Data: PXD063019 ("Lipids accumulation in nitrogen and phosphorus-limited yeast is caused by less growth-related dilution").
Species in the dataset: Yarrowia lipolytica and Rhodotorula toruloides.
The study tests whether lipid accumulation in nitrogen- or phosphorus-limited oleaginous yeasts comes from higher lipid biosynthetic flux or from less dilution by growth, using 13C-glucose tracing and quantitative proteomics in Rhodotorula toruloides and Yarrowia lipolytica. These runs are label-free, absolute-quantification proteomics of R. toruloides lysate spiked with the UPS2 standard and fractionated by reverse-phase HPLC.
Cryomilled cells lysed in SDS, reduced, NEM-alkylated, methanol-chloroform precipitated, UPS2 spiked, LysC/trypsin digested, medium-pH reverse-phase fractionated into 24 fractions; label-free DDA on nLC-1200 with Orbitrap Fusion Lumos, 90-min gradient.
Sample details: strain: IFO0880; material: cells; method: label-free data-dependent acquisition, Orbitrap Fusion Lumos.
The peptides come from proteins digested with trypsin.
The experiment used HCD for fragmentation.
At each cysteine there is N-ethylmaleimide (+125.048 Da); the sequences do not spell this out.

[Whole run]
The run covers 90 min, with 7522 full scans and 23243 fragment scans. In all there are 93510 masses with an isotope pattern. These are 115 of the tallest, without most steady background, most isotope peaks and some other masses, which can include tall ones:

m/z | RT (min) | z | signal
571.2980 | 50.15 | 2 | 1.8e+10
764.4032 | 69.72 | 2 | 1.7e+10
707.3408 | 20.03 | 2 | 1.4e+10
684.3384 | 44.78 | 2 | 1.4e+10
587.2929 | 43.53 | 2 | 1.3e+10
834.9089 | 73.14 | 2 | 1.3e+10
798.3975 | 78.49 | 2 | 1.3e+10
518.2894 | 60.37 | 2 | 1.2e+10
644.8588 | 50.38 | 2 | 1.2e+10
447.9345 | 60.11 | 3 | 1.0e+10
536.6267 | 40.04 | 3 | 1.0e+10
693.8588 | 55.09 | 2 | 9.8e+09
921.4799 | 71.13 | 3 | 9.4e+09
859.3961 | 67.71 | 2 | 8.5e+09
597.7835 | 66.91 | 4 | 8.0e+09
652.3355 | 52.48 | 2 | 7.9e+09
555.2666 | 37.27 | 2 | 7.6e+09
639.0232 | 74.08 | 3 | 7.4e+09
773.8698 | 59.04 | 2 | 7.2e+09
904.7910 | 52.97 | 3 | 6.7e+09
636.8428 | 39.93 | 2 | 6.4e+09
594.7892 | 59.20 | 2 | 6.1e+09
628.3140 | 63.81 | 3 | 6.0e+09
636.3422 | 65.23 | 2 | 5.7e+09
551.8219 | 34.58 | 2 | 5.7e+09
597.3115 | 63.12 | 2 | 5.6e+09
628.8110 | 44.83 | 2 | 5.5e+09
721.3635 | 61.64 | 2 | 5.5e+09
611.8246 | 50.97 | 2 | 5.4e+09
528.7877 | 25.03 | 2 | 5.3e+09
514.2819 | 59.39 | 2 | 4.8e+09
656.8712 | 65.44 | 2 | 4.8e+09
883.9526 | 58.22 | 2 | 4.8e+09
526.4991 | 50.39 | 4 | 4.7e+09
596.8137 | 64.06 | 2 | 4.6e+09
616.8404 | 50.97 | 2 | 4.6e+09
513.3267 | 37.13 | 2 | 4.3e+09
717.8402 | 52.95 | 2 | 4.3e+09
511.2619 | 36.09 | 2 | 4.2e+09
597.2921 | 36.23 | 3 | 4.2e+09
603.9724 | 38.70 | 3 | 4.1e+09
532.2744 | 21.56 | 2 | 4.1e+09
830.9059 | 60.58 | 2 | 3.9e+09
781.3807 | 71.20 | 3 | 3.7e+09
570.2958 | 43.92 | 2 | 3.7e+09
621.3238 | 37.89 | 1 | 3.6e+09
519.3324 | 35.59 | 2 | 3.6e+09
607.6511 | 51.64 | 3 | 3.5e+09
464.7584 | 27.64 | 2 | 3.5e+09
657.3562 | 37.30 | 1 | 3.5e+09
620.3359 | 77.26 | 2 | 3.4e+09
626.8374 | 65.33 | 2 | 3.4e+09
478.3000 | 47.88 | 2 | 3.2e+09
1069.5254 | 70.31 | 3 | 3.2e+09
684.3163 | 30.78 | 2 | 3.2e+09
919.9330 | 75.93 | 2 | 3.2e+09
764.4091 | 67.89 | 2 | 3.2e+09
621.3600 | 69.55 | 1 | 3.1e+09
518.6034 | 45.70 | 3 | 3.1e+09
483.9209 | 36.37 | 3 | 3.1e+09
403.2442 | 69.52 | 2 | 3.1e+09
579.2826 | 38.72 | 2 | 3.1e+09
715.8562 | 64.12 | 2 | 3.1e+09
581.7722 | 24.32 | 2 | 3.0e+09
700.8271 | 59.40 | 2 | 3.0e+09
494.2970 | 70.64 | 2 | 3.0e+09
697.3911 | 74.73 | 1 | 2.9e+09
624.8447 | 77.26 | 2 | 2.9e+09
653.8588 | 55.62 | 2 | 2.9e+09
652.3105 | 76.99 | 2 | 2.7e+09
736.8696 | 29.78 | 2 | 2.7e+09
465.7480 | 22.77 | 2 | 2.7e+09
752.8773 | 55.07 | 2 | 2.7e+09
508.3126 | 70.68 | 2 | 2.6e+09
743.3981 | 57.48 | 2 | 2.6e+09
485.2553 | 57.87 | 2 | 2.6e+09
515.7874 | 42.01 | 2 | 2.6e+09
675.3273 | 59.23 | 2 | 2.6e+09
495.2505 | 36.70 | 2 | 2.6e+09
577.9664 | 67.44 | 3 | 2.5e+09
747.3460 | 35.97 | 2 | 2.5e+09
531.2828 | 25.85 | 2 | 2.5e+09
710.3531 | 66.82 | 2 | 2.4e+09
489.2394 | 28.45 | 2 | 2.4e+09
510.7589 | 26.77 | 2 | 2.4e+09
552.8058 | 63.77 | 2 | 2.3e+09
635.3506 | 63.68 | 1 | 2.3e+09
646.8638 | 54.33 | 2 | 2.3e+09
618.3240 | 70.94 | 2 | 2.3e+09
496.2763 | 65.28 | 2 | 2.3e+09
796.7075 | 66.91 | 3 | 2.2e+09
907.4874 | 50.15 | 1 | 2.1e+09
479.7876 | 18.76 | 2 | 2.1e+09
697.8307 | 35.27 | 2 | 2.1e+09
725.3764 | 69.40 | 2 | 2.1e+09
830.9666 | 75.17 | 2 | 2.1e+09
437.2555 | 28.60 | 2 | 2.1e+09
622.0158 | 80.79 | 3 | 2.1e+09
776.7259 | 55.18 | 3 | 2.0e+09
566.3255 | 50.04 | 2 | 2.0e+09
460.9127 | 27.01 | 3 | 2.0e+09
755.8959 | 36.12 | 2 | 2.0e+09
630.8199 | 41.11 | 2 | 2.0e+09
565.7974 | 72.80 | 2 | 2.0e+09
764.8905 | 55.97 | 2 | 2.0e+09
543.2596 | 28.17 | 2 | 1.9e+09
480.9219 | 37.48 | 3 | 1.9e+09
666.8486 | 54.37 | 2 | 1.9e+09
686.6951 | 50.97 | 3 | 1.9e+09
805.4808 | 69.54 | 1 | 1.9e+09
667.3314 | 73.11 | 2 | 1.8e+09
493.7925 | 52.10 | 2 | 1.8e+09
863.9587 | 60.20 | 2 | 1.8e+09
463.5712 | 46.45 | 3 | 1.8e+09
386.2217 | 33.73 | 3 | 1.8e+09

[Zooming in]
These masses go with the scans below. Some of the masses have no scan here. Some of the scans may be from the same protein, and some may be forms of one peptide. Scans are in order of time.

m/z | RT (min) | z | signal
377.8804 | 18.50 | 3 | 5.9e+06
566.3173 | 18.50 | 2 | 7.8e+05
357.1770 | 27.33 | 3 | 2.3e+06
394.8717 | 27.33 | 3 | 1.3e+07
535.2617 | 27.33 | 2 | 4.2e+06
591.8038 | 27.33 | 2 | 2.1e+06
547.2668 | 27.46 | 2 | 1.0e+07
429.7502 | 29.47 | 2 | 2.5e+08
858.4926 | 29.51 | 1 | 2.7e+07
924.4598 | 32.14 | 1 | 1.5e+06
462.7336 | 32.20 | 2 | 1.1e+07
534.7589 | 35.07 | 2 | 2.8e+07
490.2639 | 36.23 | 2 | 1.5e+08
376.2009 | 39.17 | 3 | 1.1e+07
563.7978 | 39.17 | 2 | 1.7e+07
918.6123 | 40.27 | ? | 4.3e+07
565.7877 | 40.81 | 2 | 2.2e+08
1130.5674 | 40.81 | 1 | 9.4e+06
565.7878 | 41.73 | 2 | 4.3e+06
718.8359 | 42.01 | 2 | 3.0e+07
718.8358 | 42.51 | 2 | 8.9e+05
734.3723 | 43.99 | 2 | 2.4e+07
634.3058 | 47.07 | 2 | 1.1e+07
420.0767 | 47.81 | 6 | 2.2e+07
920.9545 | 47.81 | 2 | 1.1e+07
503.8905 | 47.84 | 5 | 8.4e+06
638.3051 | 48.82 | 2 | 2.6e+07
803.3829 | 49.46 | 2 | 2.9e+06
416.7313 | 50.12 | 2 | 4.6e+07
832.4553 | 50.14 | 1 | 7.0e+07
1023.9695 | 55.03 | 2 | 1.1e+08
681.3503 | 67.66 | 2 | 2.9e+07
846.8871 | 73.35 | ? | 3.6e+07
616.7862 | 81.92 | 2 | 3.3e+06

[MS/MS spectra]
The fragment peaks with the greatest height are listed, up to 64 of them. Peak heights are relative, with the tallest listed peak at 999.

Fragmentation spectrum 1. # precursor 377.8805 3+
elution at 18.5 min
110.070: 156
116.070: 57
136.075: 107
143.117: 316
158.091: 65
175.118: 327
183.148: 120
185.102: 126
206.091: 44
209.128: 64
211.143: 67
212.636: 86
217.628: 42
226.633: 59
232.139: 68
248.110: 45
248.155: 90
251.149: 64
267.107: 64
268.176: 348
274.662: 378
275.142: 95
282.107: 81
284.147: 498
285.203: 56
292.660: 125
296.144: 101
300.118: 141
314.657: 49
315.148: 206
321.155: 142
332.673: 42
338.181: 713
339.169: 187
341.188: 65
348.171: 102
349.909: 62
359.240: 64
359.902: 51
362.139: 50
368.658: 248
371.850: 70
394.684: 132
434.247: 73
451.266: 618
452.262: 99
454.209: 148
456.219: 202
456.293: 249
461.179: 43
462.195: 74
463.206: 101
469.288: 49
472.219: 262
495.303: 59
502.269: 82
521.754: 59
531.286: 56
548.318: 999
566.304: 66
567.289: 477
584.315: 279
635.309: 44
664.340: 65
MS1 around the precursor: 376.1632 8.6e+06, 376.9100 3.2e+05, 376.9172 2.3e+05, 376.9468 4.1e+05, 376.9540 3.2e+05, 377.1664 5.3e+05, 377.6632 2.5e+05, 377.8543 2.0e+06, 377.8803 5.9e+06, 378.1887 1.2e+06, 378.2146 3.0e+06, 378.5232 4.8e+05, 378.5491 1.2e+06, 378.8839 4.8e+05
Peak identities: 175.118 y1, 338.181 y2, 451.266 y3, 548.318 y4, 274.662 y4^2, 502.269 y8^2, 285.203 b2, 469.288 b4, 584.315 b5, 292.660 b5^2, 341.188 b6^2, 158.091 y1-17, 321.155 y2-17, 531.286 y4-17, 268.176 b2-17, 452.262 b4-17, 226.633 b4-17^2, 566.304 b5-18, 567.289 b5-17, 284.147 b5-17^2, 664.340 b6-17, 332.673 b6-17^2, 183.148 internal-PL-28, 211.143 internal-PL, 282.107 internal-PSD-18, 300.118 internal-PSD, 456.219 internal-RPSD, 136.075 immonium Y
Likeliest peptide: KRPSDPLYR
Confidence in the match: 0.99
Source protein: BY PROTMAP: gi|472586964|gb|EMS24463.1| SWI/SNF family DNA-dependent ATPase Ris1 [Rhodosporidium toruloides NP11] gi|647394852|emb|CDR36086.1| RHTO0S01e13960g1_1 [Rhodosporidium toruloides] (FGENESH: predicted gene_2.294, A0A0K3C6G7)

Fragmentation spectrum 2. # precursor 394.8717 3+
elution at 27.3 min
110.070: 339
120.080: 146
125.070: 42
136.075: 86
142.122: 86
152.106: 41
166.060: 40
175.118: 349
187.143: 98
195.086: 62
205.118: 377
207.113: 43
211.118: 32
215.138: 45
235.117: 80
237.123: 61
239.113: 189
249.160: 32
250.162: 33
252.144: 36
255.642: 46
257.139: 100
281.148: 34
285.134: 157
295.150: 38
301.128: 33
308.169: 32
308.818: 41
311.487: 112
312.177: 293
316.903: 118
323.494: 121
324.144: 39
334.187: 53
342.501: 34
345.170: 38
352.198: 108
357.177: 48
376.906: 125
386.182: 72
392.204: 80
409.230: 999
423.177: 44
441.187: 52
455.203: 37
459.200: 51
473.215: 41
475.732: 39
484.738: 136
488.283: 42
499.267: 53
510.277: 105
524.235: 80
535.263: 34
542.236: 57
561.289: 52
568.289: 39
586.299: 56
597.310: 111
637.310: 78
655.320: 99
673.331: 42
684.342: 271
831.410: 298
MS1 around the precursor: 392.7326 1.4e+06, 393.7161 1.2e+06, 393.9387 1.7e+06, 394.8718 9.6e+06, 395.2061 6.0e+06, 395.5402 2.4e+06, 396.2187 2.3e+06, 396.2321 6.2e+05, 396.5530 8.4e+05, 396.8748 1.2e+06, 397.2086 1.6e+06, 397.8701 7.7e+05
Peak identities: 175.118 y1, 312.177 y2, 409.230 y3, 205.118 y3^2, 510.277 y4, 255.642 y4^2, 597.310 y5, 684.342 y6, 831.410 y7, 484.738 y8^2, 323.494 y8^3, 535.263 y9^2, 357.177 y9^3, 215.138 b2, 352.198 b3, 499.267 b4, 586.299 b5, 673.331 b6, 295.150 y2-17, 392.204 y3-17, 475.732 y8-18^2, 334.187 b3-18, 568.289 b5-18, 655.320 b6-18, 187.143 a2, 211.118 internal-TH-28, 235.117 internal-PH, 239.113 internal-TH, 257.139 internal-HF-28, 285.134 internal-HF, 386.182 internal-THF, 459.200 internal-HFSS, 473.215 internal-THFS, 110.070 immonium H, 120.080 immonium F
Likeliest peptide: LTHFSSTPHR
Confidence in the match: 0.99
Source protein: ER membrane protein complex subunit 2 (FGENESH: predicted gene_12.76, A0A0K3CNK8)

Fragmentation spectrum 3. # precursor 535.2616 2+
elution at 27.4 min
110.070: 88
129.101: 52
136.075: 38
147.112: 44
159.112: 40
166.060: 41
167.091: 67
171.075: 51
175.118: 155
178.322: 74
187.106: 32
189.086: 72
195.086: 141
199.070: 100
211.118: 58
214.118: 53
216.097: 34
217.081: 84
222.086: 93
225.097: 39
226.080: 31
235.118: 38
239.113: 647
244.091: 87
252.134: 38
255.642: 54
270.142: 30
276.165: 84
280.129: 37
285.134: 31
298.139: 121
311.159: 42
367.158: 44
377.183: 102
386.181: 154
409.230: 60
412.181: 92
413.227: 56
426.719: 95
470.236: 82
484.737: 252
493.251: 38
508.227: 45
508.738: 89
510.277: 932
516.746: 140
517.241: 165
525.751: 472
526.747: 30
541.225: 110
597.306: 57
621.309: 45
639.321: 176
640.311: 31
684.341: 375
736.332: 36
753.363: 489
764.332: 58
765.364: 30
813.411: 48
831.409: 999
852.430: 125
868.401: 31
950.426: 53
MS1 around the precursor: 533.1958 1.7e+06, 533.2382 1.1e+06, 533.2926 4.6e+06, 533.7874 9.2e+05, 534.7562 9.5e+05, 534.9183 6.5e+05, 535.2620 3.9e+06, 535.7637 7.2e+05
Relative to scan 2, this peptide measures about 113.08 Da lighter. The two peak together, so the shorter may have broken off the longer in the ion source. Recurring here: that scan's y1, y3, y4, y4^2, y5, y6, y7 and y8^2. Shifted by that mass: scan 2's b3 to 239.113 (b2 here), b4 to 386.181 (b3 here).
Peak identities: 175.118 y1, 409.230 y3, 510.277 y4, 255.642 y4^2, 597.306 y5, 684.341 y6, 831.409 y7, 484.737 y8^2, 239.113 b2, 386.181 b3, 493.251 y4-17, 211.118 a2, 526.747 prec-17^2, 171.075 internal-ST-18, 189.086 internal-ST, 235.118 internal-PH, 285.134 internal-HF, 110.070 immonium H
Likeliest peptide: THFSSTPHR
Confidence in the match: 0.99
Source protein: ER membrane protein complex subunit 2 (FGENESH: predicted gene_12.76, A0A0K3CNK8)

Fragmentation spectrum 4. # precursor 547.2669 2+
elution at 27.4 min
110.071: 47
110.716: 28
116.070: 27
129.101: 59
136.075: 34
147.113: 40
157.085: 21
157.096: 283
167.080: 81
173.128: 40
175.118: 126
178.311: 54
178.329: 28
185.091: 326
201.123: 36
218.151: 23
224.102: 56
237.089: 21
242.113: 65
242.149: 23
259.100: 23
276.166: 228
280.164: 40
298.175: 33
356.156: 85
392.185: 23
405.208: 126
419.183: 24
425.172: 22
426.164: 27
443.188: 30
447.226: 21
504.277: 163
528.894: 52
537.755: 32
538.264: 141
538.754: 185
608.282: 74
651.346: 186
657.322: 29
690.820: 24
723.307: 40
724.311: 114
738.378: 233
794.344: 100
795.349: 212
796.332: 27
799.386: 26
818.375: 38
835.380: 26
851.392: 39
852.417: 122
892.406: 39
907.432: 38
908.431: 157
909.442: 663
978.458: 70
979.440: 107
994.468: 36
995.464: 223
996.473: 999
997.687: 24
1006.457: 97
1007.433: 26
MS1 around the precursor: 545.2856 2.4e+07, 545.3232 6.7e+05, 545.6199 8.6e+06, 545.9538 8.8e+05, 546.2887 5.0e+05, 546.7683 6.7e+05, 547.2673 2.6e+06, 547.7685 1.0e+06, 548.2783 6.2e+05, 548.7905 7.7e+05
Peak identities: 175.118 y1, 276.166 y2, 405.208 y3, 504.277 y4, 651.346 y5, 738.378 y6, 852.417 y7, 909.442 y8, 996.473 y9, 185.091 b2, 242.113 b3, 356.156 b4, 443.188 b5, 892.406 y8-17, 978.458 y9-18, 979.440 y9-17, 167.080 b2-18, 224.102 b3-18, 426.164 b5-17, 157.096 a2, 538.264 prec-18^2, 538.754 prec-17^2
Likeliest peptide: PSGNSFVETR
Confidence in the match: 0.99
Source protein: BY PROTMAP: gi|472583625|gb|EMS21258.1| zinc finger, ZPR1-type protein [Rhodosporidium toruloides NP11] gi|647396987|emb|CDR39754.1| RHTO0S04e08724g1_1 [Rhodosporidium toruloides] (FGENESH: predicted gene_1.350, A0A0K3C4G0)

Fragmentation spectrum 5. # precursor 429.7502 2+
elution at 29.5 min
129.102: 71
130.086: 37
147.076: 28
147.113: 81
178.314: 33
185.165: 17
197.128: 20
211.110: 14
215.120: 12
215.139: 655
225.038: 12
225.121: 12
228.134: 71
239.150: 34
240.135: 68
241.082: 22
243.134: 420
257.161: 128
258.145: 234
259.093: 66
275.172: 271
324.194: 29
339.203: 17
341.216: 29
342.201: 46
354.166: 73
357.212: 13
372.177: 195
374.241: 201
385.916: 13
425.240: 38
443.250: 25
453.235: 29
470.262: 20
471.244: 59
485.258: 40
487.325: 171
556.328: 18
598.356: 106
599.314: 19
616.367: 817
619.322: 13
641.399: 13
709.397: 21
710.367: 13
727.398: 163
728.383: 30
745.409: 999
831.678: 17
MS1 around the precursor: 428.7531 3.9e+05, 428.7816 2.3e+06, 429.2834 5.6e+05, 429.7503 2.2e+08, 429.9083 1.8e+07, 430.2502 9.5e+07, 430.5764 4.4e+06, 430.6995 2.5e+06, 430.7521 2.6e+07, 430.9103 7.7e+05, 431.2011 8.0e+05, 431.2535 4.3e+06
Peak identities: 147.113 y1, 275.172 y2, 374.241 y3, 487.325 y4, 616.367 y5, 745.409 y6, 243.134 b2, 372.177 b3, 485.258 b4, 129.102 y1-18, 130.086 y1-17, 257.161 y2-18, 258.145 y2-17, 357.212 y3-17, 598.356 y5-18, 727.398 y6-18, 728.383 y6-17, 225.121 b2-18, 354.166 b3-18, 215.139 a2, 228.134 internal-VQ, 241.082 internal-EE-18, 259.093 internal-EE, 324.194 internal-ELV-18, 341.216 internal-LVQ, 342.201 internal-ELV, 470.262 internal-ELVQ, 471.244 internal-EELV
Likeliest peptide: IEELVQK
Confidence in the match: 0.99
Source protein: BY PROTMAP: gi|472583625|gb|EMS21258.1| zinc finger, ZPR1-type protein [Rhodosporidium toruloides NP11] gi|647396987|emb|CDR39754.1| RHTO0S04e08724g1_1 [Rhodosporidium toruloides] (FGENESH: predicted gene_1.350, A0A0K3C4G0)

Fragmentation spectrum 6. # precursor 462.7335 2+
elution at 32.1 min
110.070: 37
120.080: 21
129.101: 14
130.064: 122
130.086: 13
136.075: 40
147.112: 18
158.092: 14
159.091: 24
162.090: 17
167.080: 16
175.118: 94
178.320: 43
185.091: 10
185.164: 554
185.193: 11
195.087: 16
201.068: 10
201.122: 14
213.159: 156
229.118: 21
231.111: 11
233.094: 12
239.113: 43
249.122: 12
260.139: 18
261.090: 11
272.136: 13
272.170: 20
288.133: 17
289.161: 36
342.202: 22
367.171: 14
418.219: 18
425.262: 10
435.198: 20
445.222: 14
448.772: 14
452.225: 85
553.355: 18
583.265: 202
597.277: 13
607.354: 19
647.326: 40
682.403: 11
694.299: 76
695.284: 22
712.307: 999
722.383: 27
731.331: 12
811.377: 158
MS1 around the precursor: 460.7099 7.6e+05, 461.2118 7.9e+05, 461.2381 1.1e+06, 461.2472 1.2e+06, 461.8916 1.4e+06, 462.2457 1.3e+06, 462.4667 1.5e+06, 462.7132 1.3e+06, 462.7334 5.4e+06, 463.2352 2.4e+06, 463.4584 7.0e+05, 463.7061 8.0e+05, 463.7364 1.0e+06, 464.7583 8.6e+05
Peak identities: 175.118 y1, 289.161 y2, 452.225 y3, 583.265 y4, 712.307 y5, 811.377 y6, 213.159 b2, 342.202 b3, 158.092 y1-17, 272.136 y2-17, 435.198 y3-17, 694.299 y5-18, 695.284 y5-17, 185.164 a2, 201.122 internal-VE-28, 229.118 internal-VE, 233.094 internal-EM-28, 261.090 internal-EM, 136.075 immonium Y
Likeliest peptide: LVEMYNR
Confidence in the match: 0.99
Source protein: tRNA nucleotidyltransferase (AAT19DRAFT_8546, A0A2T0AHJ2)

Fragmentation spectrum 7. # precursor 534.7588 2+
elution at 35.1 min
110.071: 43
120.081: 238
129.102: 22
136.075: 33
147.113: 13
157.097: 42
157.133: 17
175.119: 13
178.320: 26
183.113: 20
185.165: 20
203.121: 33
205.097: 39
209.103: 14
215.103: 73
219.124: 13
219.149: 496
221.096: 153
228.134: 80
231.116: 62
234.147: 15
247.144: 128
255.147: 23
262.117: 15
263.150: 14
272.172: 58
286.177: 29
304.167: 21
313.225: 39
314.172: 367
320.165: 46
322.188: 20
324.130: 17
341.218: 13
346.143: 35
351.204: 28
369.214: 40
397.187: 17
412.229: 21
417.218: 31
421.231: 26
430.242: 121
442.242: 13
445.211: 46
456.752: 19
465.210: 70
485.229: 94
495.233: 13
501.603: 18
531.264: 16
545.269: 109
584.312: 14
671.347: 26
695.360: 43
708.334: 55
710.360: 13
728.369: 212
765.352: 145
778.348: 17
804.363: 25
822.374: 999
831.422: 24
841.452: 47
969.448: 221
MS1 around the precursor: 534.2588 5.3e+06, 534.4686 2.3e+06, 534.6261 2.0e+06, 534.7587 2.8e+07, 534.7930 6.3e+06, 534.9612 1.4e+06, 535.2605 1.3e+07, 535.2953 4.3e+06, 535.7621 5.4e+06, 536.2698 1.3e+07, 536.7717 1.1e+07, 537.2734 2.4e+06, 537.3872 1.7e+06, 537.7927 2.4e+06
Peak identities: 175.119 y1, 272.172 y2, 430.242 y4, 545.269 y5, 708.334 y6, 765.352 y7, 822.374 y8, 969.448 y9, 485.229 y9^2, 247.144 b2, 304.167 b3, 255.147 y2-17, 412.229 y4-18, 804.363 y8-18, 219.149 a2, 205.097 internal-FG, 262.117 internal-FGG, 120.081 immonium F, 136.075 immonium Y
Likeliest peptide: VFGGYDGTPR
Confidence in the match: 0.99
Source protein: BY PROTMAP: gi|472586964|gb|EMS24463.1| SWI/SNF family DNA-dependent ATPase Ris1 [Rhodosporidium toruloides NP11] gi|647394852|emb|CDR36086.1| RHTO0S01e13960g1_1 [Rhodosporidium toruloides] (FGENESH: predicted gene_2.294, A0A0K3C6G7)

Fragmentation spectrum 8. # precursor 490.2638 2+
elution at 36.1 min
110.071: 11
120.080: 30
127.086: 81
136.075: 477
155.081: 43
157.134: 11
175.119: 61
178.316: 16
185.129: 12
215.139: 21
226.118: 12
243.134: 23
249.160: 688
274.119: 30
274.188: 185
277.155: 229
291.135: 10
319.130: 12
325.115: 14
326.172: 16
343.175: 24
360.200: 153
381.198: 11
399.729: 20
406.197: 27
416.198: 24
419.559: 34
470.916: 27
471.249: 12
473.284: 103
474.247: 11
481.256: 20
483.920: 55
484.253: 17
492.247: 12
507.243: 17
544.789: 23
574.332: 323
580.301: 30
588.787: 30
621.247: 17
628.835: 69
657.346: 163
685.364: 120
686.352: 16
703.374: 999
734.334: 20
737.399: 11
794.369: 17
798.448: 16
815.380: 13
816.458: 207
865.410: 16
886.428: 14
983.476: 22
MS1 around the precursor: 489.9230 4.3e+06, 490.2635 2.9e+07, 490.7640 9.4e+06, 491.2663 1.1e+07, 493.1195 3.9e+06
Peak identities: 175.119 y1, 360.200 y3, 473.284 y4, 574.332 y5, 703.374 y6, 816.458 y7, 277.155 b2, 406.197 b3, 507.243 b4, 343.175 y3-17, 685.364 y6-18, 686.352 y6-17, 798.448 y7-18, 399.729 y7-18^2, 249.160 a2, 481.256 prec-18^2, 215.139 internal-TL, 243.134 internal-LE, 136.075 immonium Y
Likeliest peptide: YLETLGQR
Confidence in the match: 0.99
Source protein: tRNA nucleotidyltransferase (AAT19DRAFT_8546, A0A2T0AHJ2)

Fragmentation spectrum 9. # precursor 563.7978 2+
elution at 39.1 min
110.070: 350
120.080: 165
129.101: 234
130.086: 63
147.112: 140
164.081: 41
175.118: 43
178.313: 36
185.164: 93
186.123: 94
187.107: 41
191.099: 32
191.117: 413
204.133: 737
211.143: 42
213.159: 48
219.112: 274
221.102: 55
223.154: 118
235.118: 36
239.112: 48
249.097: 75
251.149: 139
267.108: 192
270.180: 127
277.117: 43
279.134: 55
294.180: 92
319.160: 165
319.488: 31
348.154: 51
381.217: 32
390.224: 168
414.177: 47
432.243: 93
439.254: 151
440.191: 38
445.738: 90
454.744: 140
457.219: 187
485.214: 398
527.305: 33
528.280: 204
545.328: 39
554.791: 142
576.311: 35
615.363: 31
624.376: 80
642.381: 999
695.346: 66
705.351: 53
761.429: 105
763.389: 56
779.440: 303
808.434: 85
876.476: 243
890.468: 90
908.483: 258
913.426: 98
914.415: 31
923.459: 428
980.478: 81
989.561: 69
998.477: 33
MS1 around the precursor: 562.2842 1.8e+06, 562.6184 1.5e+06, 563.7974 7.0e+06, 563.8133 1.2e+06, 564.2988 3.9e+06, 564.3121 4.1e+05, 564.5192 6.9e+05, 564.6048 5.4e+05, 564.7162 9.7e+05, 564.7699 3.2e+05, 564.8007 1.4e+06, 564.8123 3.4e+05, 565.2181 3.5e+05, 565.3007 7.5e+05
Peak identities: 147.112 y1, 204.133 y2, 319.160 y3, 432.243 y4, 545.328 y5, 642.381 y6, 779.440 y7, 390.224 y7^2, 908.483 y8, 454.744 y8^2, 528.280 y9^2, 219.112 b2, 348.154 b3, 485.214 b4, 695.346 b6, 808.434 b7, 923.459 b8, 980.478 b9, 129.101 y1-18, 130.086 y1-17, 186.123 y2-18, 187.107 y2-17, 624.376 y6-18, 761.429 y7-18, 381.217 y7-18^2, 890.468 y8-18, 445.738 y8-18^2, 191.117 a2, 457.219 a4, 554.791 prec-18^2, 211.143 internal-PL, 235.118 internal-HP, 239.112 internal-EH-28, 249.097 internal-EH-18, 267.108 internal-EH, 277.117 internal-FE, 414.177 internal-FEH, 439.254 internal-PLLD, 110.070 immonium H, 120.080 immonium F
Likeliest peptide: AFEHPLLDGK
Confidence in the match: 0.99
Source protein: tRNA nucleotidyltransferase (AAT19DRAFT_8546, A0A2T0AHJ2)

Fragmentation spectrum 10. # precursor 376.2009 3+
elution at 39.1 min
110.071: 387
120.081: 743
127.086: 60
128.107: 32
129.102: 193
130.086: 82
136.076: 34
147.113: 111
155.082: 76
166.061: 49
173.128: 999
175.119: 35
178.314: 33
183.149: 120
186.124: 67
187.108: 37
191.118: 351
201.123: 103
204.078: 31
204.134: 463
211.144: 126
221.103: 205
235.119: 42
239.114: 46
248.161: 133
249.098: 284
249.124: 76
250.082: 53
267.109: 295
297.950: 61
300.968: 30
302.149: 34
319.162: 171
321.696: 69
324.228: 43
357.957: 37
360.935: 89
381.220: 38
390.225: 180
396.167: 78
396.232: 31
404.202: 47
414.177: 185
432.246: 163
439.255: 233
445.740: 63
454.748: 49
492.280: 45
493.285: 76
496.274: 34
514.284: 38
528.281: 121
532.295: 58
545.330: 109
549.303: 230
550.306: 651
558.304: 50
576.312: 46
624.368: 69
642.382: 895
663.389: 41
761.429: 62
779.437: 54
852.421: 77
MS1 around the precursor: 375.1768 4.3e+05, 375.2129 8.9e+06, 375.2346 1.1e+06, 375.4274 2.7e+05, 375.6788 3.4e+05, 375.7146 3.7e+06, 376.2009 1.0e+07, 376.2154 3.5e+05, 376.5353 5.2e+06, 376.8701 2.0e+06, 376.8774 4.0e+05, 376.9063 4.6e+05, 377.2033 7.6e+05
The same neutral mass as scan 9, in a different charge state and at about the same time. Shared peaks include that scan's y3, y4, y5, y6, y7, y7^2, y8^2 and y9^2.
Peak identities: 147.113 y1, 204.134 y2, 319.162 y3, 432.246 y4, 545.330 y5, 642.382 y6, 321.696 y6^2, 779.437 y7, 390.225 y7^2, 454.748 y8^2, 528.281 y9^2, 129.102 y1-18, 130.086 y1-17, 186.124 y2-18, 187.108 y2-17, 624.368 y6-18, 761.429 y7-18, 381.220 y7-18^2, 445.740 y8-18^2, 191.118 a2, 183.149 internal-PL-28, 211.144 internal-PL, 235.119 internal-HP, 239.114 internal-EH-28, 249.098 internal-EH-18, 267.109 internal-EH, 324.228 internal-PLL, 396.167 internal-FEH-18, 414.177 internal-FEH, 439.255 internal-PLLD, 496.274 internal-PLLDG, 110.071 immonium H, 120.081 immonium F
Likeliest peptide: AFEHPLLDGK
Confidence in the match: 0.99
Source protein: tRNA nucleotidyltransferase (AAT19DRAFT_8546, A0A2T0AHJ2)

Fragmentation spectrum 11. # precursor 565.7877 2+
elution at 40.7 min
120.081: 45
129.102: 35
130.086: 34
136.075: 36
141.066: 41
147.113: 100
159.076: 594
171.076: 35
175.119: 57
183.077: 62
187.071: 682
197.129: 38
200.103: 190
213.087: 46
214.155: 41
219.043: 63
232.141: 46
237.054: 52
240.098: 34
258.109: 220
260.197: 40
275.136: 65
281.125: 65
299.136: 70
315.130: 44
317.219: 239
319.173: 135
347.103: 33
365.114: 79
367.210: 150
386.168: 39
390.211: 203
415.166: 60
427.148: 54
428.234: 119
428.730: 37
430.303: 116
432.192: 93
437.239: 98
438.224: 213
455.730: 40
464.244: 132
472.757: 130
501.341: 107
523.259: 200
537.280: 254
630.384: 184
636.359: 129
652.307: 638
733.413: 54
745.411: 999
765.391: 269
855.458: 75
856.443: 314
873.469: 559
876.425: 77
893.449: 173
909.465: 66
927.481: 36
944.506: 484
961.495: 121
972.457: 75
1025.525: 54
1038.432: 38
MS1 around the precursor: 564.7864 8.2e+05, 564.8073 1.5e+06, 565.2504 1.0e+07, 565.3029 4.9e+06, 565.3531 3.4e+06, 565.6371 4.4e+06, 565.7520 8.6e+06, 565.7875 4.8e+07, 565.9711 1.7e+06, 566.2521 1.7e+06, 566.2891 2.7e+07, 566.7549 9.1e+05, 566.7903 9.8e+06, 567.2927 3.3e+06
Peak identities: 147.113 y1, 260.197 y2, 317.219 y3, 430.303 y4, 501.341 y5, 630.384 y6, 745.411 y7, 873.469 y8, 437.239 y8^2, 944.506 y9, 472.757 y9^2, 187.071 b2, 258.109 b3, 386.168 b4, 129.102 y1-18, 130.086 y1-17, 855.458 y8-18, 856.443 y8-17, 428.234 y8-18^2, 428.730 y8-17^2, 927.481 y9-17, 464.244 y9-17^2, 240.098 b3-18, 159.076 a2, 200.103 internal-AQ, 315.130 internal-AQD
Likeliest peptide: DAAQDEALGLK
Confidence in the match: 0.99
Source protein: BY PROTMAP: gi|472583625|gb|EMS21258.1| zinc finger, ZPR1-type protein [Rhodosporidium toruloides NP11] gi|647396987|emb|CDR39754.1| RHTO0S04e08724g1_1 [Rhodosporidium toruloides] (FGENESH: predicted gene_1.350, A0A0K3C4G0)

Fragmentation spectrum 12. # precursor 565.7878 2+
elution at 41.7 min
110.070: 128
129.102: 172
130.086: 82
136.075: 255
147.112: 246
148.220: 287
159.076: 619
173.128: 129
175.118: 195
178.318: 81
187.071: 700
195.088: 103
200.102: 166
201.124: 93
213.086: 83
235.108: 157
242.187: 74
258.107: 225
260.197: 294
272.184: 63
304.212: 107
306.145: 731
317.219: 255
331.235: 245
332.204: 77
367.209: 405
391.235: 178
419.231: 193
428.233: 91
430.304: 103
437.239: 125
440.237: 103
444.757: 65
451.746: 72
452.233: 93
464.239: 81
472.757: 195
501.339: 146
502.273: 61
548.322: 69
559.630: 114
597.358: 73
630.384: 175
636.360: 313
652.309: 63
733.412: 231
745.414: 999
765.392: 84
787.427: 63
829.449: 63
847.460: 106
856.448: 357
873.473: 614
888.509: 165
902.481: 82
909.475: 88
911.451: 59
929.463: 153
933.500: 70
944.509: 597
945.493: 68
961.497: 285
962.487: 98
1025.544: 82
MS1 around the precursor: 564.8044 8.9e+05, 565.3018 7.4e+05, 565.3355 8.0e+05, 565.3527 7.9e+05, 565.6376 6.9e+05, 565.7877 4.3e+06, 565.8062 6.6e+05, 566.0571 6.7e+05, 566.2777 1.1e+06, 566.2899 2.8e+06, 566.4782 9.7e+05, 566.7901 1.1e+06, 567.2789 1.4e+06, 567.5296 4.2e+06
Same precursor as scan 11. Shared peaks include that scan's y4, y5, y6, y7, y8, y8^2, y9 and y9^2.
Peak identities: 147.112 y1, 260.197 y2, 317.219 y3, 430.304 y4, 501.339 y5, 630.384 y6, 745.414 y7, 873.473 y8, 437.239 y8^2, 944.509 y9, 472.757 y9^2, 187.071 b2, 258.107 b3, 129.102 y1-18, 130.086 y1-17, 242.187 y2-18, 856.448 y8-17, 428.233 y8-18^2, 464.239 y9-17^2, 159.076 a2, 200.102 internal-AQ
Likeliest peptide: DAAQDEALGLK
Confidence in the match: 0.99
Source protein: BY PROTMAP: gi|472583625|gb|EMS21258.1| zinc finger, ZPR1-type protein [Rhodosporidium toruloides NP11] gi|647396987|emb|CDR39754.1| RHTO0S04e08724g1_1 [Rhodosporidium toruloides] (FGENESH: predicted gene_1.350, A0A0K3C4G0)

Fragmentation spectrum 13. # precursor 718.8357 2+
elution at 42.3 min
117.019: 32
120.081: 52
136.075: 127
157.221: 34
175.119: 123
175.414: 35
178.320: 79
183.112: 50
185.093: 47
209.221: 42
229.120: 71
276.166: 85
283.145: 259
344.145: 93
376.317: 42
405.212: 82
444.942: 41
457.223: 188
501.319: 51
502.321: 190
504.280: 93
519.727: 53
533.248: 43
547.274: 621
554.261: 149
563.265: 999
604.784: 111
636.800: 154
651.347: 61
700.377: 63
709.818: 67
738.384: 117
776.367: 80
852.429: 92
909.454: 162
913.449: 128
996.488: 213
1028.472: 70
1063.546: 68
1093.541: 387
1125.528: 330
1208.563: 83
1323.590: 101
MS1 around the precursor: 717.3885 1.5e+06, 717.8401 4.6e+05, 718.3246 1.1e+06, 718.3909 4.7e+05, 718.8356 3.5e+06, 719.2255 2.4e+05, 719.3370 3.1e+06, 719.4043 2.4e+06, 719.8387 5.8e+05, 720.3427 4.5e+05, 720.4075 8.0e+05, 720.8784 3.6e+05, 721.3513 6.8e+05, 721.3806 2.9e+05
Compared with scan 4, the neutral mass is about 343.14 Da heavier. Recurring here: that scan's y2, y3, y4, y5, y6, y7, y8 and y9.
Peak identities: 175.119 y1, 276.166 y2, 405.212 y3, 504.280 y4, 651.347 y5, 738.384 y6, 852.429 y7, 909.454 y8, 996.488 y9, 1093.541 y10, 547.274 y10^2, 1208.563 y11, 604.784 y11^2, 1323.590 y12, 229.120 b2, 344.145 b3, 185.093 internal-PS, 120.081 immonium F
Likeliest peptide: LDDPSGNSFVETR
Confidence in the match: 0.99
Source protein: BY PROTMAP: gi|472583625|gb|EMS21258.1| zinc finger, ZPR1-type protein [Rhodosporidium toruloides NP11] gi|647396987|emb|CDR39754.1| RHTO0S04e08724g1_1 [Rhodosporidium toruloides] (FGENESH: predicted gene_1.350, A0A0K3C4G0)

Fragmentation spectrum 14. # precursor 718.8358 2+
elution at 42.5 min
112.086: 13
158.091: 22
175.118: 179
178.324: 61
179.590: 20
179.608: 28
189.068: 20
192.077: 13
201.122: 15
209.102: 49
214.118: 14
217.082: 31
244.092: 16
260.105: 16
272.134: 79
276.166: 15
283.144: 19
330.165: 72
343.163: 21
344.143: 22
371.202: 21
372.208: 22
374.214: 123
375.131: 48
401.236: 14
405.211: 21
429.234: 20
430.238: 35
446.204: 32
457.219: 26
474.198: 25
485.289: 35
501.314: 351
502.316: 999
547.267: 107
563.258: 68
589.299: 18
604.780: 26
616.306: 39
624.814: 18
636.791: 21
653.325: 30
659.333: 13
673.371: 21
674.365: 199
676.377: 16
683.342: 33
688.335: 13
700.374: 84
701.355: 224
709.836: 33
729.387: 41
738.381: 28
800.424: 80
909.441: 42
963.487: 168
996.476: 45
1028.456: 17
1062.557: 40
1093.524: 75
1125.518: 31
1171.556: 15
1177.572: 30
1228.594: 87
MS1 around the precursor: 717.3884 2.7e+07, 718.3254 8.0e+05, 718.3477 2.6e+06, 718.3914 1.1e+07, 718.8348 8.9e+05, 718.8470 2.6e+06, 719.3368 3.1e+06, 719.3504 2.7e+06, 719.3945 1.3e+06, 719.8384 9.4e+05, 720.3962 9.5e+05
The same precursor as scan 13 and at about the same time. Shared peaks include that scan's y2, y3, y6, y8, y9, y10, y10^2 and y11^2.
Peak identities: 175.118 y1, 276.166 y2, 405.211 y3, 738.381 y6, 909.441 y8, 996.476 y9, 1093.524 y10, 547.267 y10^2, 604.780 y11^2, 344.143 b3, 158.091 y1-17, 201.122 a2, 709.836 prec-18^2, 112.086 immonium R-17
Likeliest peptide: LDDPSGNSFVETR
Confidence in the match: 0.99
Source protein: BY PROTMAP: gi|472583625|gb|EMS21258.1| zinc finger, ZPR1-type protein [Rhodosporidium toruloides NP11] gi|647396987|emb|CDR39754.1| RHTO0S04e08724g1_1 [Rhodosporidium toruloides] (FGENESH: predicted gene_1.350, A0A0K3C4G0)

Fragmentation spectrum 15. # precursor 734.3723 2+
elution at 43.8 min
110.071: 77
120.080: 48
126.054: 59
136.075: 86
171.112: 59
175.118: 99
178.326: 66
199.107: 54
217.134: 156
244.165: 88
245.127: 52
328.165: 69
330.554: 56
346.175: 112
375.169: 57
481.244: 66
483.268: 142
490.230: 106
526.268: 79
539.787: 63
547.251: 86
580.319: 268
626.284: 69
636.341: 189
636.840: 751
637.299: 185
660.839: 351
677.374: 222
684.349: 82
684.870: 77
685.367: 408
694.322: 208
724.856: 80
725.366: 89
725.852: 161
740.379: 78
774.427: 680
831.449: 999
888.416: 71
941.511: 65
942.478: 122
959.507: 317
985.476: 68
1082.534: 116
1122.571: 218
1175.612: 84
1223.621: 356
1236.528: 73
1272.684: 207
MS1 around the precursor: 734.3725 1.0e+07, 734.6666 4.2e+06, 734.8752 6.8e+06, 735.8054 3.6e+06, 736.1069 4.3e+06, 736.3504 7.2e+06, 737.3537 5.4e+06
Peak identities: 175.118 y1, 483.268 y4, 580.319 y5, 677.374 y6, 774.427 y7, 831.449 y8, 959.507 y9, 1122.571 y10, 1223.621 y11, 660.839 y12^2, 245.127 b2, 346.175 b3, 637.299 b5, 694.322 b6, 888.416 b8, 985.476 b9, 1082.534 b10, 942.478 y9-17, 328.165 b3-18, 217.134 a2, 725.366 prec-18^2, 725.852 prec-17^2, 171.112 internal-PT-28, 199.107 internal-PT, 490.230 internal-PTYQ, 547.251 internal-PTYQG, 120.080 immonium F, 136.075 immonium Y
Likeliest peptide: FPTYQGPPPPPNR
Confidence in the match: 0.99
Source protein: Pre-mRNA-splicing factor CWC26 (Rt10032_c03g1358, A0A511KAI3)

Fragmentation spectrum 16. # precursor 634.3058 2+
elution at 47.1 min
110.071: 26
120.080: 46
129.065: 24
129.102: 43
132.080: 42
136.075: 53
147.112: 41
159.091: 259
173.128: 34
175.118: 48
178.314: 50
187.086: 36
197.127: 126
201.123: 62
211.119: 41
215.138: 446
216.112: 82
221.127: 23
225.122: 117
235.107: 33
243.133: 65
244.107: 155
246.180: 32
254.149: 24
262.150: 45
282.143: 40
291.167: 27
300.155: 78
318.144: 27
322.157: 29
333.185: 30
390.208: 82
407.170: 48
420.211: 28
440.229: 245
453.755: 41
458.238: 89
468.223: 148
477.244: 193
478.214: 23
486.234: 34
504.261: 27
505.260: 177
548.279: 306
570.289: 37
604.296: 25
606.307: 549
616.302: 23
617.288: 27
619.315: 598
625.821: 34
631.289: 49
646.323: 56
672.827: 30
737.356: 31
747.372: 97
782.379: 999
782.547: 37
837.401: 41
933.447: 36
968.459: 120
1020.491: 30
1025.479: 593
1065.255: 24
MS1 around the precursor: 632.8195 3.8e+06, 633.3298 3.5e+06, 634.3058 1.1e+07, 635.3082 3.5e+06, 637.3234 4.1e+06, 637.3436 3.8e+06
Peak identities: 175.118 y1, 262.150 y2, 333.185 y3, 390.208 y4, 477.244 y5, 548.279 y6, 619.315 y7, 782.379 y8, 968.459 y9, 1025.479 y10, 243.133 b2, 300.155 b3, 486.234 b4, 225.122 b2-18, 282.143 b3-18, 468.223 b4-18, 631.289 b5-18, 215.138 a2, 458.238 a4, 129.065 internal-GA, 216.112 internal-GW-28, 235.107 internal-YA, 244.107 internal-GW, 407.170 internal-GWY, 136.075 immonium Y, 159.091 immonium W
Likeliest peptide: EIGWYAASGASR
Confidence in the match: 0.99
Source protein: Nucleotide-diphospho-sugar transferase (AAT19DRAFT_11001, A0A2S9ZYM5)

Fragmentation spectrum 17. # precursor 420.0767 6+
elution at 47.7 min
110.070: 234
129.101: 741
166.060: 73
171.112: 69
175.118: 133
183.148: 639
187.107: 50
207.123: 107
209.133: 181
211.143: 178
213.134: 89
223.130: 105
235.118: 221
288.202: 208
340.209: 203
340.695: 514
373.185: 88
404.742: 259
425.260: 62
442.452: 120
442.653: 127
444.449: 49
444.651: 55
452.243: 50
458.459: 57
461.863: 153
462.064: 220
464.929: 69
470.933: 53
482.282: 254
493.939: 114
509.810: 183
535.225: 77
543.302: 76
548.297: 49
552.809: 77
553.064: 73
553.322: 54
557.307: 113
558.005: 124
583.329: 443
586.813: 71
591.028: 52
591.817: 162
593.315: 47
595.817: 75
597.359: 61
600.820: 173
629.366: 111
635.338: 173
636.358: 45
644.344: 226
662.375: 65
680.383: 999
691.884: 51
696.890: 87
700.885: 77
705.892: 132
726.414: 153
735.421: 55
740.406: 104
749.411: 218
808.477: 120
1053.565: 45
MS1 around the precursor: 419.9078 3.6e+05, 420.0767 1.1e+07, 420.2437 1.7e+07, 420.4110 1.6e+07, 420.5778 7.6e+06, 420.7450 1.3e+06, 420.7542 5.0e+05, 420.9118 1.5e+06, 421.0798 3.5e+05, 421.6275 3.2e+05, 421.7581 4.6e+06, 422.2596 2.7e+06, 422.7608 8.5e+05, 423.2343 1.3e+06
Peak identities: 175.118 y1, 288.202 y2, 425.260 y3, 213.134 y3^2, 482.282 y4, 583.329 y5, 680.383 y6, 340.695 y6^2, 808.477 y7, 404.742 y7^2, 509.810 y9^2, 340.209 y9^3, 553.322 y10^2, 558.005 y15^3, 591.028 y16^3, 629.366 y17^3, 211.143 b2, 223.130 b4^2, 373.185 b7^2, 557.307 b10^2, 662.375 b12^2, 705.892 b13^2, 470.933 b13^3, 749.411 b14^2, 548.297 b10-18^2, 696.890 b13-18^2, 740.406 b14-18^2, 183.148 a2, 207.123 internal-PH-28, 235.118 internal-PH, 535.225 internal-PHGQD, 110.070 immonium H
Likeliest peptide: PLPHGQDVIRPLSSPIKPTGHIR
Confidence in the match: 0.99
Source protein: dihydroxy-acid dehydratase (FGENESH: predicted gene_10.338, A0A0K3CMD9)

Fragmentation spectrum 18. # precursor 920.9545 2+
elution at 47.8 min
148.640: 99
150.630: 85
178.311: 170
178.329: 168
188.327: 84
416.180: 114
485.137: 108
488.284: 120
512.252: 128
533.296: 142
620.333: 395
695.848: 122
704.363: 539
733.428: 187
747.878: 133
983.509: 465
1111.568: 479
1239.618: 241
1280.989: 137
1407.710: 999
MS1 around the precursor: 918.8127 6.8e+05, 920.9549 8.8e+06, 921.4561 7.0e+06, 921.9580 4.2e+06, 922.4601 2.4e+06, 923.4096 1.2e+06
Peak identities: 533.296 y5, 620.333 y6, 733.428 y7, 983.509 y9, 1111.568 y10, 1239.618 y11, 1407.710 y13, 704.363 y13^2, 747.878 y14^2, 695.848 y13-17^2, 416.180 b5-18
Likeliest peptide: GTTSSPAQQSYLSASLSR
Confidence in the match: 0.90
Source protein: ER membrane protein complex subunit 2 (FGENESH: predicted gene_12.76, A0A0K3CNK8)

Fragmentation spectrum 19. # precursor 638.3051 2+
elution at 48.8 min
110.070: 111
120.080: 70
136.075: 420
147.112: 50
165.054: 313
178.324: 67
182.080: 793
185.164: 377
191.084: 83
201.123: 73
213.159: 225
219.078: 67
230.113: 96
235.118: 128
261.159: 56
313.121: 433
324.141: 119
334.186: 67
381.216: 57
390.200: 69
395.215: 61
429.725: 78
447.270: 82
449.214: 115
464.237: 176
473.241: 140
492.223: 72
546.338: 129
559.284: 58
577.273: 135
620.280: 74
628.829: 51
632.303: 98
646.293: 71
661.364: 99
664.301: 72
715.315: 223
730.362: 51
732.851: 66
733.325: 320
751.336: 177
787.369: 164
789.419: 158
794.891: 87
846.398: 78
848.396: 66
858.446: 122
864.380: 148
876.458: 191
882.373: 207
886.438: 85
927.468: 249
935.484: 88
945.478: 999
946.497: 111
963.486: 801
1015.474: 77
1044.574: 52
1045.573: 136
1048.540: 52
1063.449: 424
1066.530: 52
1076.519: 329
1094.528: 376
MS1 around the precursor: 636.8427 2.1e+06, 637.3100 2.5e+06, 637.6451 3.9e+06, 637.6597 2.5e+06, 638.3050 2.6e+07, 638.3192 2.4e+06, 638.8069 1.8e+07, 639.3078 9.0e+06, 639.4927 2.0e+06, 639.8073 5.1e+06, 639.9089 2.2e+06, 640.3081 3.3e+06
Peak identities: 182.080 y1, 313.121 y2, 1063.449 y9, 213.159 b2, 447.270 b4, 546.338 b5, 661.364 b6, 789.419 b7, 395.215 b7^2, 876.458 b8, 963.486 b9, 1094.528 b10, 858.446 b8-18, 429.725 b8-18^2, 945.478 b9-18, 473.241 b9-18^2, 1076.519 b10-18, 185.164 a2, 1066.530 a10, 191.084 internal-SM-28, 219.078 internal-SM, 235.118 internal-PH, 334.186 internal-PHV, 449.214 internal-PHVD, 577.273 internal-PHVDQ, 664.301 internal-PHVDQS, 110.070 immonium H, 136.075 immonium Y
Likeliest peptide: VLPHVDQSSMY
Confidence in the match: 0.99
Source protein: Putative glycerol-3-phosphate O-acyltransferase (FGENESH: predicted gene_7.308, A0A0K3CHG4)

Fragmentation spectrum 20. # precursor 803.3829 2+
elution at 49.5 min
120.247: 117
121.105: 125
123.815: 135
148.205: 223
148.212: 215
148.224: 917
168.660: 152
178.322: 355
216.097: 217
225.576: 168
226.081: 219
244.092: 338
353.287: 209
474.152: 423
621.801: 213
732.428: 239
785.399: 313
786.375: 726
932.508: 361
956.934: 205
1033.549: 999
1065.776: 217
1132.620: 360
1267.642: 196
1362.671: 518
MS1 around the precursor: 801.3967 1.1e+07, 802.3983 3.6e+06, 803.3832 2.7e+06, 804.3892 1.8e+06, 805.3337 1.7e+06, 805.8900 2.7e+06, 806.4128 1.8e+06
Peak identities: 732.428 y7, 932.508 y9, 1033.549 y10, 1132.620 y11, 1362.671 y13, 244.092 b2, 474.152 b4, 226.081 b2-18, 216.097 a2
Likeliest peptide: NEDDVTEAIQSGSIK
Confidence in the match: 0.90
Source protein: dihydroxy-acid dehydratase (FGENESH: predicted gene_10.338, A0A0K3CMD9)

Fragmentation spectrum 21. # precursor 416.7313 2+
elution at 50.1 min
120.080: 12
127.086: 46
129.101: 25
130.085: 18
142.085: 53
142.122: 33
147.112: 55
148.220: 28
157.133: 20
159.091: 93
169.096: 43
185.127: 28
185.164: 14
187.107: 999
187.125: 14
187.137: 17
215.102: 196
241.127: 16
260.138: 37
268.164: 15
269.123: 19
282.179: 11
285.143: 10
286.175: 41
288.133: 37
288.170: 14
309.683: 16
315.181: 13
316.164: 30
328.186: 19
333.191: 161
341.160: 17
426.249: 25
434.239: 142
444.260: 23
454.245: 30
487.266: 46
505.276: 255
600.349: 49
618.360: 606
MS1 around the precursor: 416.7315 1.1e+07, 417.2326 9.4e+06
Peak identities: 147.112 y1, 333.191 y2, 434.239 y3, 505.276 y4, 618.360 y5, 309.683 y5^2, 215.102 b2, 328.186 b3, 129.101 y1-18, 130.085 y1-17, 315.181 y2-18, 316.164 y2-17, 487.266 y4-18, 600.349 y5-18, 187.107 a2, 157.133 internal-LA-28, 185.127 internal-LA, 260.138 internal-TW-28, 268.164 internal-LAT-18, 286.175 internal-LAT, 288.133 internal-TW, 159.091 immonium W
Likeliest peptide: DVLATWK
Confidence in the match: 0.85
Competing matches: none of these - 0.15
Source protein: Putative glycerol-3-phosphate O-acyltransferase (FGENESH: predicted gene_7.308, A0A0K3CHG4)

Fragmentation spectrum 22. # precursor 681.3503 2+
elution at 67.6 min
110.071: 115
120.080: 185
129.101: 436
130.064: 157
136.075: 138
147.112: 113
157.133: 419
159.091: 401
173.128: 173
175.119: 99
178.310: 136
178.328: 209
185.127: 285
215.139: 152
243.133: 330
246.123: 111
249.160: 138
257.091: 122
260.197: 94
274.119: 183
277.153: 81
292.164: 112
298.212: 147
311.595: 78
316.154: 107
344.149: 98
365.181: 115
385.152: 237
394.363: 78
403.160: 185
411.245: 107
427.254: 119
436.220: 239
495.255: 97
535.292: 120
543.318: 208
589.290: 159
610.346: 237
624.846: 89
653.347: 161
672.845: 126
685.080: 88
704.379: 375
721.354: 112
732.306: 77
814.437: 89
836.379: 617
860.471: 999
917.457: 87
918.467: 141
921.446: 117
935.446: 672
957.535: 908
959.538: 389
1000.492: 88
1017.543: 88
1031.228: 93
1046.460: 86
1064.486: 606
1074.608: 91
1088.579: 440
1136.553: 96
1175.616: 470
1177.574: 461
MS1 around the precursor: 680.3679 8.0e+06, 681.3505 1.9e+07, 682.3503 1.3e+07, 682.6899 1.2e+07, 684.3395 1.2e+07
Peak identities: 147.112 y1, 260.197 y2, 704.379 y6, 860.471 y8, 959.538 y9, 1088.579 y10, 1175.616 y11, 274.119 b2, 403.160 b3, 129.101 y1-18, 385.152 b3-18, 246.123 a2, 159.091 immonium W
Likeliest peptide: WSEVGVSLDELK
Confidence in the match: 0.98
Source protein: Thiol methyltransferase 1 (FGENESH: predicted gene_1.645, A0A0K3C569)

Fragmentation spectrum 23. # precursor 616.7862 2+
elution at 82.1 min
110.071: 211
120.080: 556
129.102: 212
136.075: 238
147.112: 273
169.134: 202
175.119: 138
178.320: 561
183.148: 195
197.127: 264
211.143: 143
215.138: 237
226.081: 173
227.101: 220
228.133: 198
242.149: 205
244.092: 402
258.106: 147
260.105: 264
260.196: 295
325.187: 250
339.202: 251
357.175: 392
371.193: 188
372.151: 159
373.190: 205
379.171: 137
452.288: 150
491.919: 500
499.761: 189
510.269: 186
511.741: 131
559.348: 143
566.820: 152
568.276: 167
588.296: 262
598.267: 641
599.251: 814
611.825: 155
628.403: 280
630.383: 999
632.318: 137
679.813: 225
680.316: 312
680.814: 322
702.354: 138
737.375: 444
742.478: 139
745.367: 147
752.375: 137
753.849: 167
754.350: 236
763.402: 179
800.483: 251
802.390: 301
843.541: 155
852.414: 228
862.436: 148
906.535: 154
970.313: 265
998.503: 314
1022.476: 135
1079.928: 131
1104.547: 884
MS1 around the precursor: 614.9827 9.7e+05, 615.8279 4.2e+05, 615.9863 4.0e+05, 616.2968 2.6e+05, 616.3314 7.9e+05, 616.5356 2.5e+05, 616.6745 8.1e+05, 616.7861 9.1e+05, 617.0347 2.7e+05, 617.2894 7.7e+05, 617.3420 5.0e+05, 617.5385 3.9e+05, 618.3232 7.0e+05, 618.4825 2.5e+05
Peak identities: no ion series assigned
Likeliest peptide: no reliable match

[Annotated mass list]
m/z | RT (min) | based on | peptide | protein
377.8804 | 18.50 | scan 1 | KRPSDPLYR | BY PROTMAP: gi|472586964|gb|EMS24463.1| SWI/SNF family DNA-dependent ATPase Ris1 [Rhodosporidium toruloides NP11] gi|647394852|emb|CDR36086.1| RHTO0S01e13960g1_1 [Rhodosporidium toruloides] (A0A0K3C6G7)
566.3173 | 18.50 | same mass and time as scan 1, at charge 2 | KRPSDPLYR | BY PROTMAP: gi|472586964|gb|EMS24463.1| SWI/SNF family DNA-dependent ATPase Ris1 [Rhodosporidium toruloides NP11] gi|647394852|emb|CDR36086.1| RHTO0S01e13960g1_1 [Rhodosporidium toruloides] (A0A0K3C6G7)
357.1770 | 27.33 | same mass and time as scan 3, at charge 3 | THFSSTPHR | ER membrane protein complex subunit 2 (A0A0K3CNK8)
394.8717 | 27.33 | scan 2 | LTHFSSTPHR | ER membrane protein complex subunit 2 (A0A0K3CNK8)
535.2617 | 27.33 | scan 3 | THFSSTPHR | ER membrane protein complex subunit 2 (A0A0K3CNK8)
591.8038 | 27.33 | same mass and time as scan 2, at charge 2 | LTHFSSTPHR | ER membrane protein complex subunit 2 (A0A0K3CNK8)
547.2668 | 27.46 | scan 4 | PSGNSFVETR | BY PROTMAP: gi|472583625|gb|EMS21258.1| zinc finger, ZPR1-type protein [Rhodosporidium toruloides NP11] gi|647396987|emb|CDR39754.1| RHTO0S04e08724g1_1 [Rhodosporidium toruloides] (A0A0K3C4G0)
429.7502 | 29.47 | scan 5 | IEELVQK | BY PROTMAP: gi|472583625|gb|EMS21258.1| zinc finger, ZPR1-type protein [Rhodosporidium toruloides NP11] gi|647396987|emb|CDR39754.1| RHTO0S04e08724g1_1 [Rhodosporidium toruloides] (A0A0K3C4G0)
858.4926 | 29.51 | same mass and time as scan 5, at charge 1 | IEELVQK | BY PROTMAP: gi|472583625|gb|EMS21258.1| zinc finger, ZPR1-type protein [Rhodosporidium toruloides NP11] gi|647396987|emb|CDR39754.1| RHTO0S04e08724g1_1 [Rhodosporidium toruloides] (A0A0K3C4G0)
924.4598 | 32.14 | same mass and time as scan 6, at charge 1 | LVEMYNR | tRNA nucleotidyltransferase (A0A2T0AHJ2)
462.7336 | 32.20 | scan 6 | LVEMYNR | tRNA nucleotidyltransferase (A0A2T0AHJ2)
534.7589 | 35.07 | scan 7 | VFGGYDGTPR | BY PROTMAP: gi|472586964|gb|EMS24463.1| SWI/SNF family DNA-dependent ATPase Ris1 [Rhodosporidium toruloides NP11] gi|647394852|emb|CDR36086.1| RHTO0S01e13960g1_1 [Rhodosporidium toruloides] (A0A0K3C6G7)
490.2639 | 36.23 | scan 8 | YLETLGQR | tRNA nucleotidyltransferase (A0A2T0AHJ2)
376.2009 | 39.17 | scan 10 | AFEHPLLDGK | tRNA nucleotidyltransferase (A0A2T0AHJ2)
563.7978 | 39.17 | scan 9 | AFEHPLLDGK | tRNA nucleotidyltransferase (A0A2T0AHJ2)
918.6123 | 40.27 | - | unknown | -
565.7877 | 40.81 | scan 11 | DAAQDEALGLK | BY PROTMAP: gi|472583625|gb|EMS21258.1| zinc finger, ZPR1-type protein [Rhodosporidium toruloides NP11] gi|647396987|emb|CDR39754.1| RHTO0S04e08724g1_1 [Rhodosporidium toruloides] (A0A0K3C4G0)
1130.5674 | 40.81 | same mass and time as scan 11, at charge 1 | DAAQDEALGLK | BY PROTMAP: gi|472583625|gb|EMS21258.1| zinc finger, ZPR1-type protein [Rhodosporidium toruloides NP11] gi|647396987|emb|CDR39754.1| RHTO0S04e08724g1_1 [Rhodosporidium toruloides] (A0A0K3C4G0)
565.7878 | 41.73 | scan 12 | DAAQDEALGLK | BY PROTMAP: gi|472583625|gb|EMS21258.1| zinc finger, ZPR1-type protein [Rhodosporidium toruloides NP11] gi|647396987|emb|CDR39754.1| RHTO0S04e08724g1_1 [Rhodosporidium toruloides] (A0A0K3C4G0)
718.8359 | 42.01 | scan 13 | LDDPSGNSFVETR | BY PROTMAP: gi|472583625|gb|EMS21258.1| zinc finger, ZPR1-type protein [Rhodosporidium toruloides NP11] gi|647396987|emb|CDR39754.1| RHTO0S04e08724g1_1 [Rhodosporidium toruloides] (A0A0K3C4G0)
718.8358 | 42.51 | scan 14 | LDDPSGNSFVETR | BY PROTMAP: gi|472583625|gb|EMS21258.1| zinc finger, ZPR1-type protein [Rhodosporidium toruloides NP11] gi|647396987|emb|CDR39754.1| RHTO0S04e08724g1_1 [Rhodosporidium toruloides] (A0A0K3C4G0)
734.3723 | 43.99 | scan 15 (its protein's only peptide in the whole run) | FPTYQGPPPPPNR | Pre-mRNA-splicing factor CWC26 (A0A511KAI3) (rests on one peptide)
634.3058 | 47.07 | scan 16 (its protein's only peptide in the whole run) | EIGWYAASGASR | Nucleotide-diphospho-sugar transferase (A0A2S9ZYM5) (rests on one peptide)
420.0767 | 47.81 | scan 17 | PLPHGQDVIRPLSSPIKPTGHIR | dihydroxy-acid dehydratase (A0A0K3CMD9)
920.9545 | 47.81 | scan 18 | GTTSSPAQQSYLSASLSR | ER membrane protein complex subunit 2 (A0A0K3CNK8)
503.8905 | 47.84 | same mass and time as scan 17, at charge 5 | PLPHGQDVIRPLSSPIKPTGHIR | dihydroxy-acid dehydratase (A0A0K3CMD9)
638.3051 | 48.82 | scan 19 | VLPHVDQSSMY | Putative glycerol-3-phosphate O-acyltransferase (A0A0K3CHG4)
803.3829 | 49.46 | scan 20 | NEDDVTEAIQSGSIK | dihydroxy-acid dehydratase (A0A0K3CMD9)
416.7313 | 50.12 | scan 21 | DVLATWK | Putative glycerol-3-phosphate O-acyltransferase (A0A0K3CHG4)
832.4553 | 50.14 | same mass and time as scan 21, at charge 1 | DVLATWK | Putative glycerol-3-phosphate O-acyltransferase (A0A0K3CHG4)
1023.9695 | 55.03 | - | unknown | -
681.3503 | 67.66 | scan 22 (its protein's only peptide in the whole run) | WSEVGVSLDELK | Thiol methyltransferase 1 (A0A0K3C569) (rests on one peptide)
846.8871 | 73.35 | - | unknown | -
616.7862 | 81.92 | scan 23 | unknown | -

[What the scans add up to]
- Scans 1 and 7: 2 peptides of BY PROTMAP: gi|472586964|gb|EMS24463.1| SWI/SNF family DNA-dependent ATPase Ris1 [Rhodosporidium toruloides NP11] gi|647394852|emb|CDR36086.1| RHTO0S01e13960g1_1 [Rhodosporidium toruloides] (FGENESH: predicted gene_2.294, A0A0K3C6G7). These scans cover residues 158-167 and 181-189 of its 1158 residues.
- Scans 2, 3 and 18: 3 peptides of ER membrane protein complex subunit 2 (FGENESH: predicted gene_12.76, A0A0K3CNK8). These scans cover residues 83-92 and 148-165 of its 298 residues.
- Scans 4, 5, 11, 12, 13 and 14: 4 peptides of BY PROTMAP: gi|472583625|gb|EMS21258.1| zinc finger, ZPR1-type protein [Rhodosporidium toruloides NP11] gi|647396987|emb|CDR39754.1| RHTO0S04e08724g1_1 [Rhodosporidium toruloides] (FGENESH: predicted gene_1.350, A0A0K3C4G0). These scans cover residues 162-168, 212-224 and 240-250 of its 489 residues.
- Scans 6, 8, 9 and 10: 3 peptides of tRNA nucleotidyltransferase (AAT19DRAFT_8546, A0A2T0AHJ2). These scans cover residues 131-138, 560-566 and 580-589 of its 659 residues.
- Scans 17 and 20: 2 peptides of dihydroxy-acid dehydratase (FGENESH: predicted gene_10.338, A0A0K3CMD9). These scans cover residues 380-402 and 434-448 of its 582 residues.
- Scans 19 and 21: 2 peptides of Putative glycerol-3-phosphate O-acyltransferase (FGENESH: predicted gene_7.308, A0A0K3CHG4). These scans cover residues 358-368 and 621-627 of its 906 residues.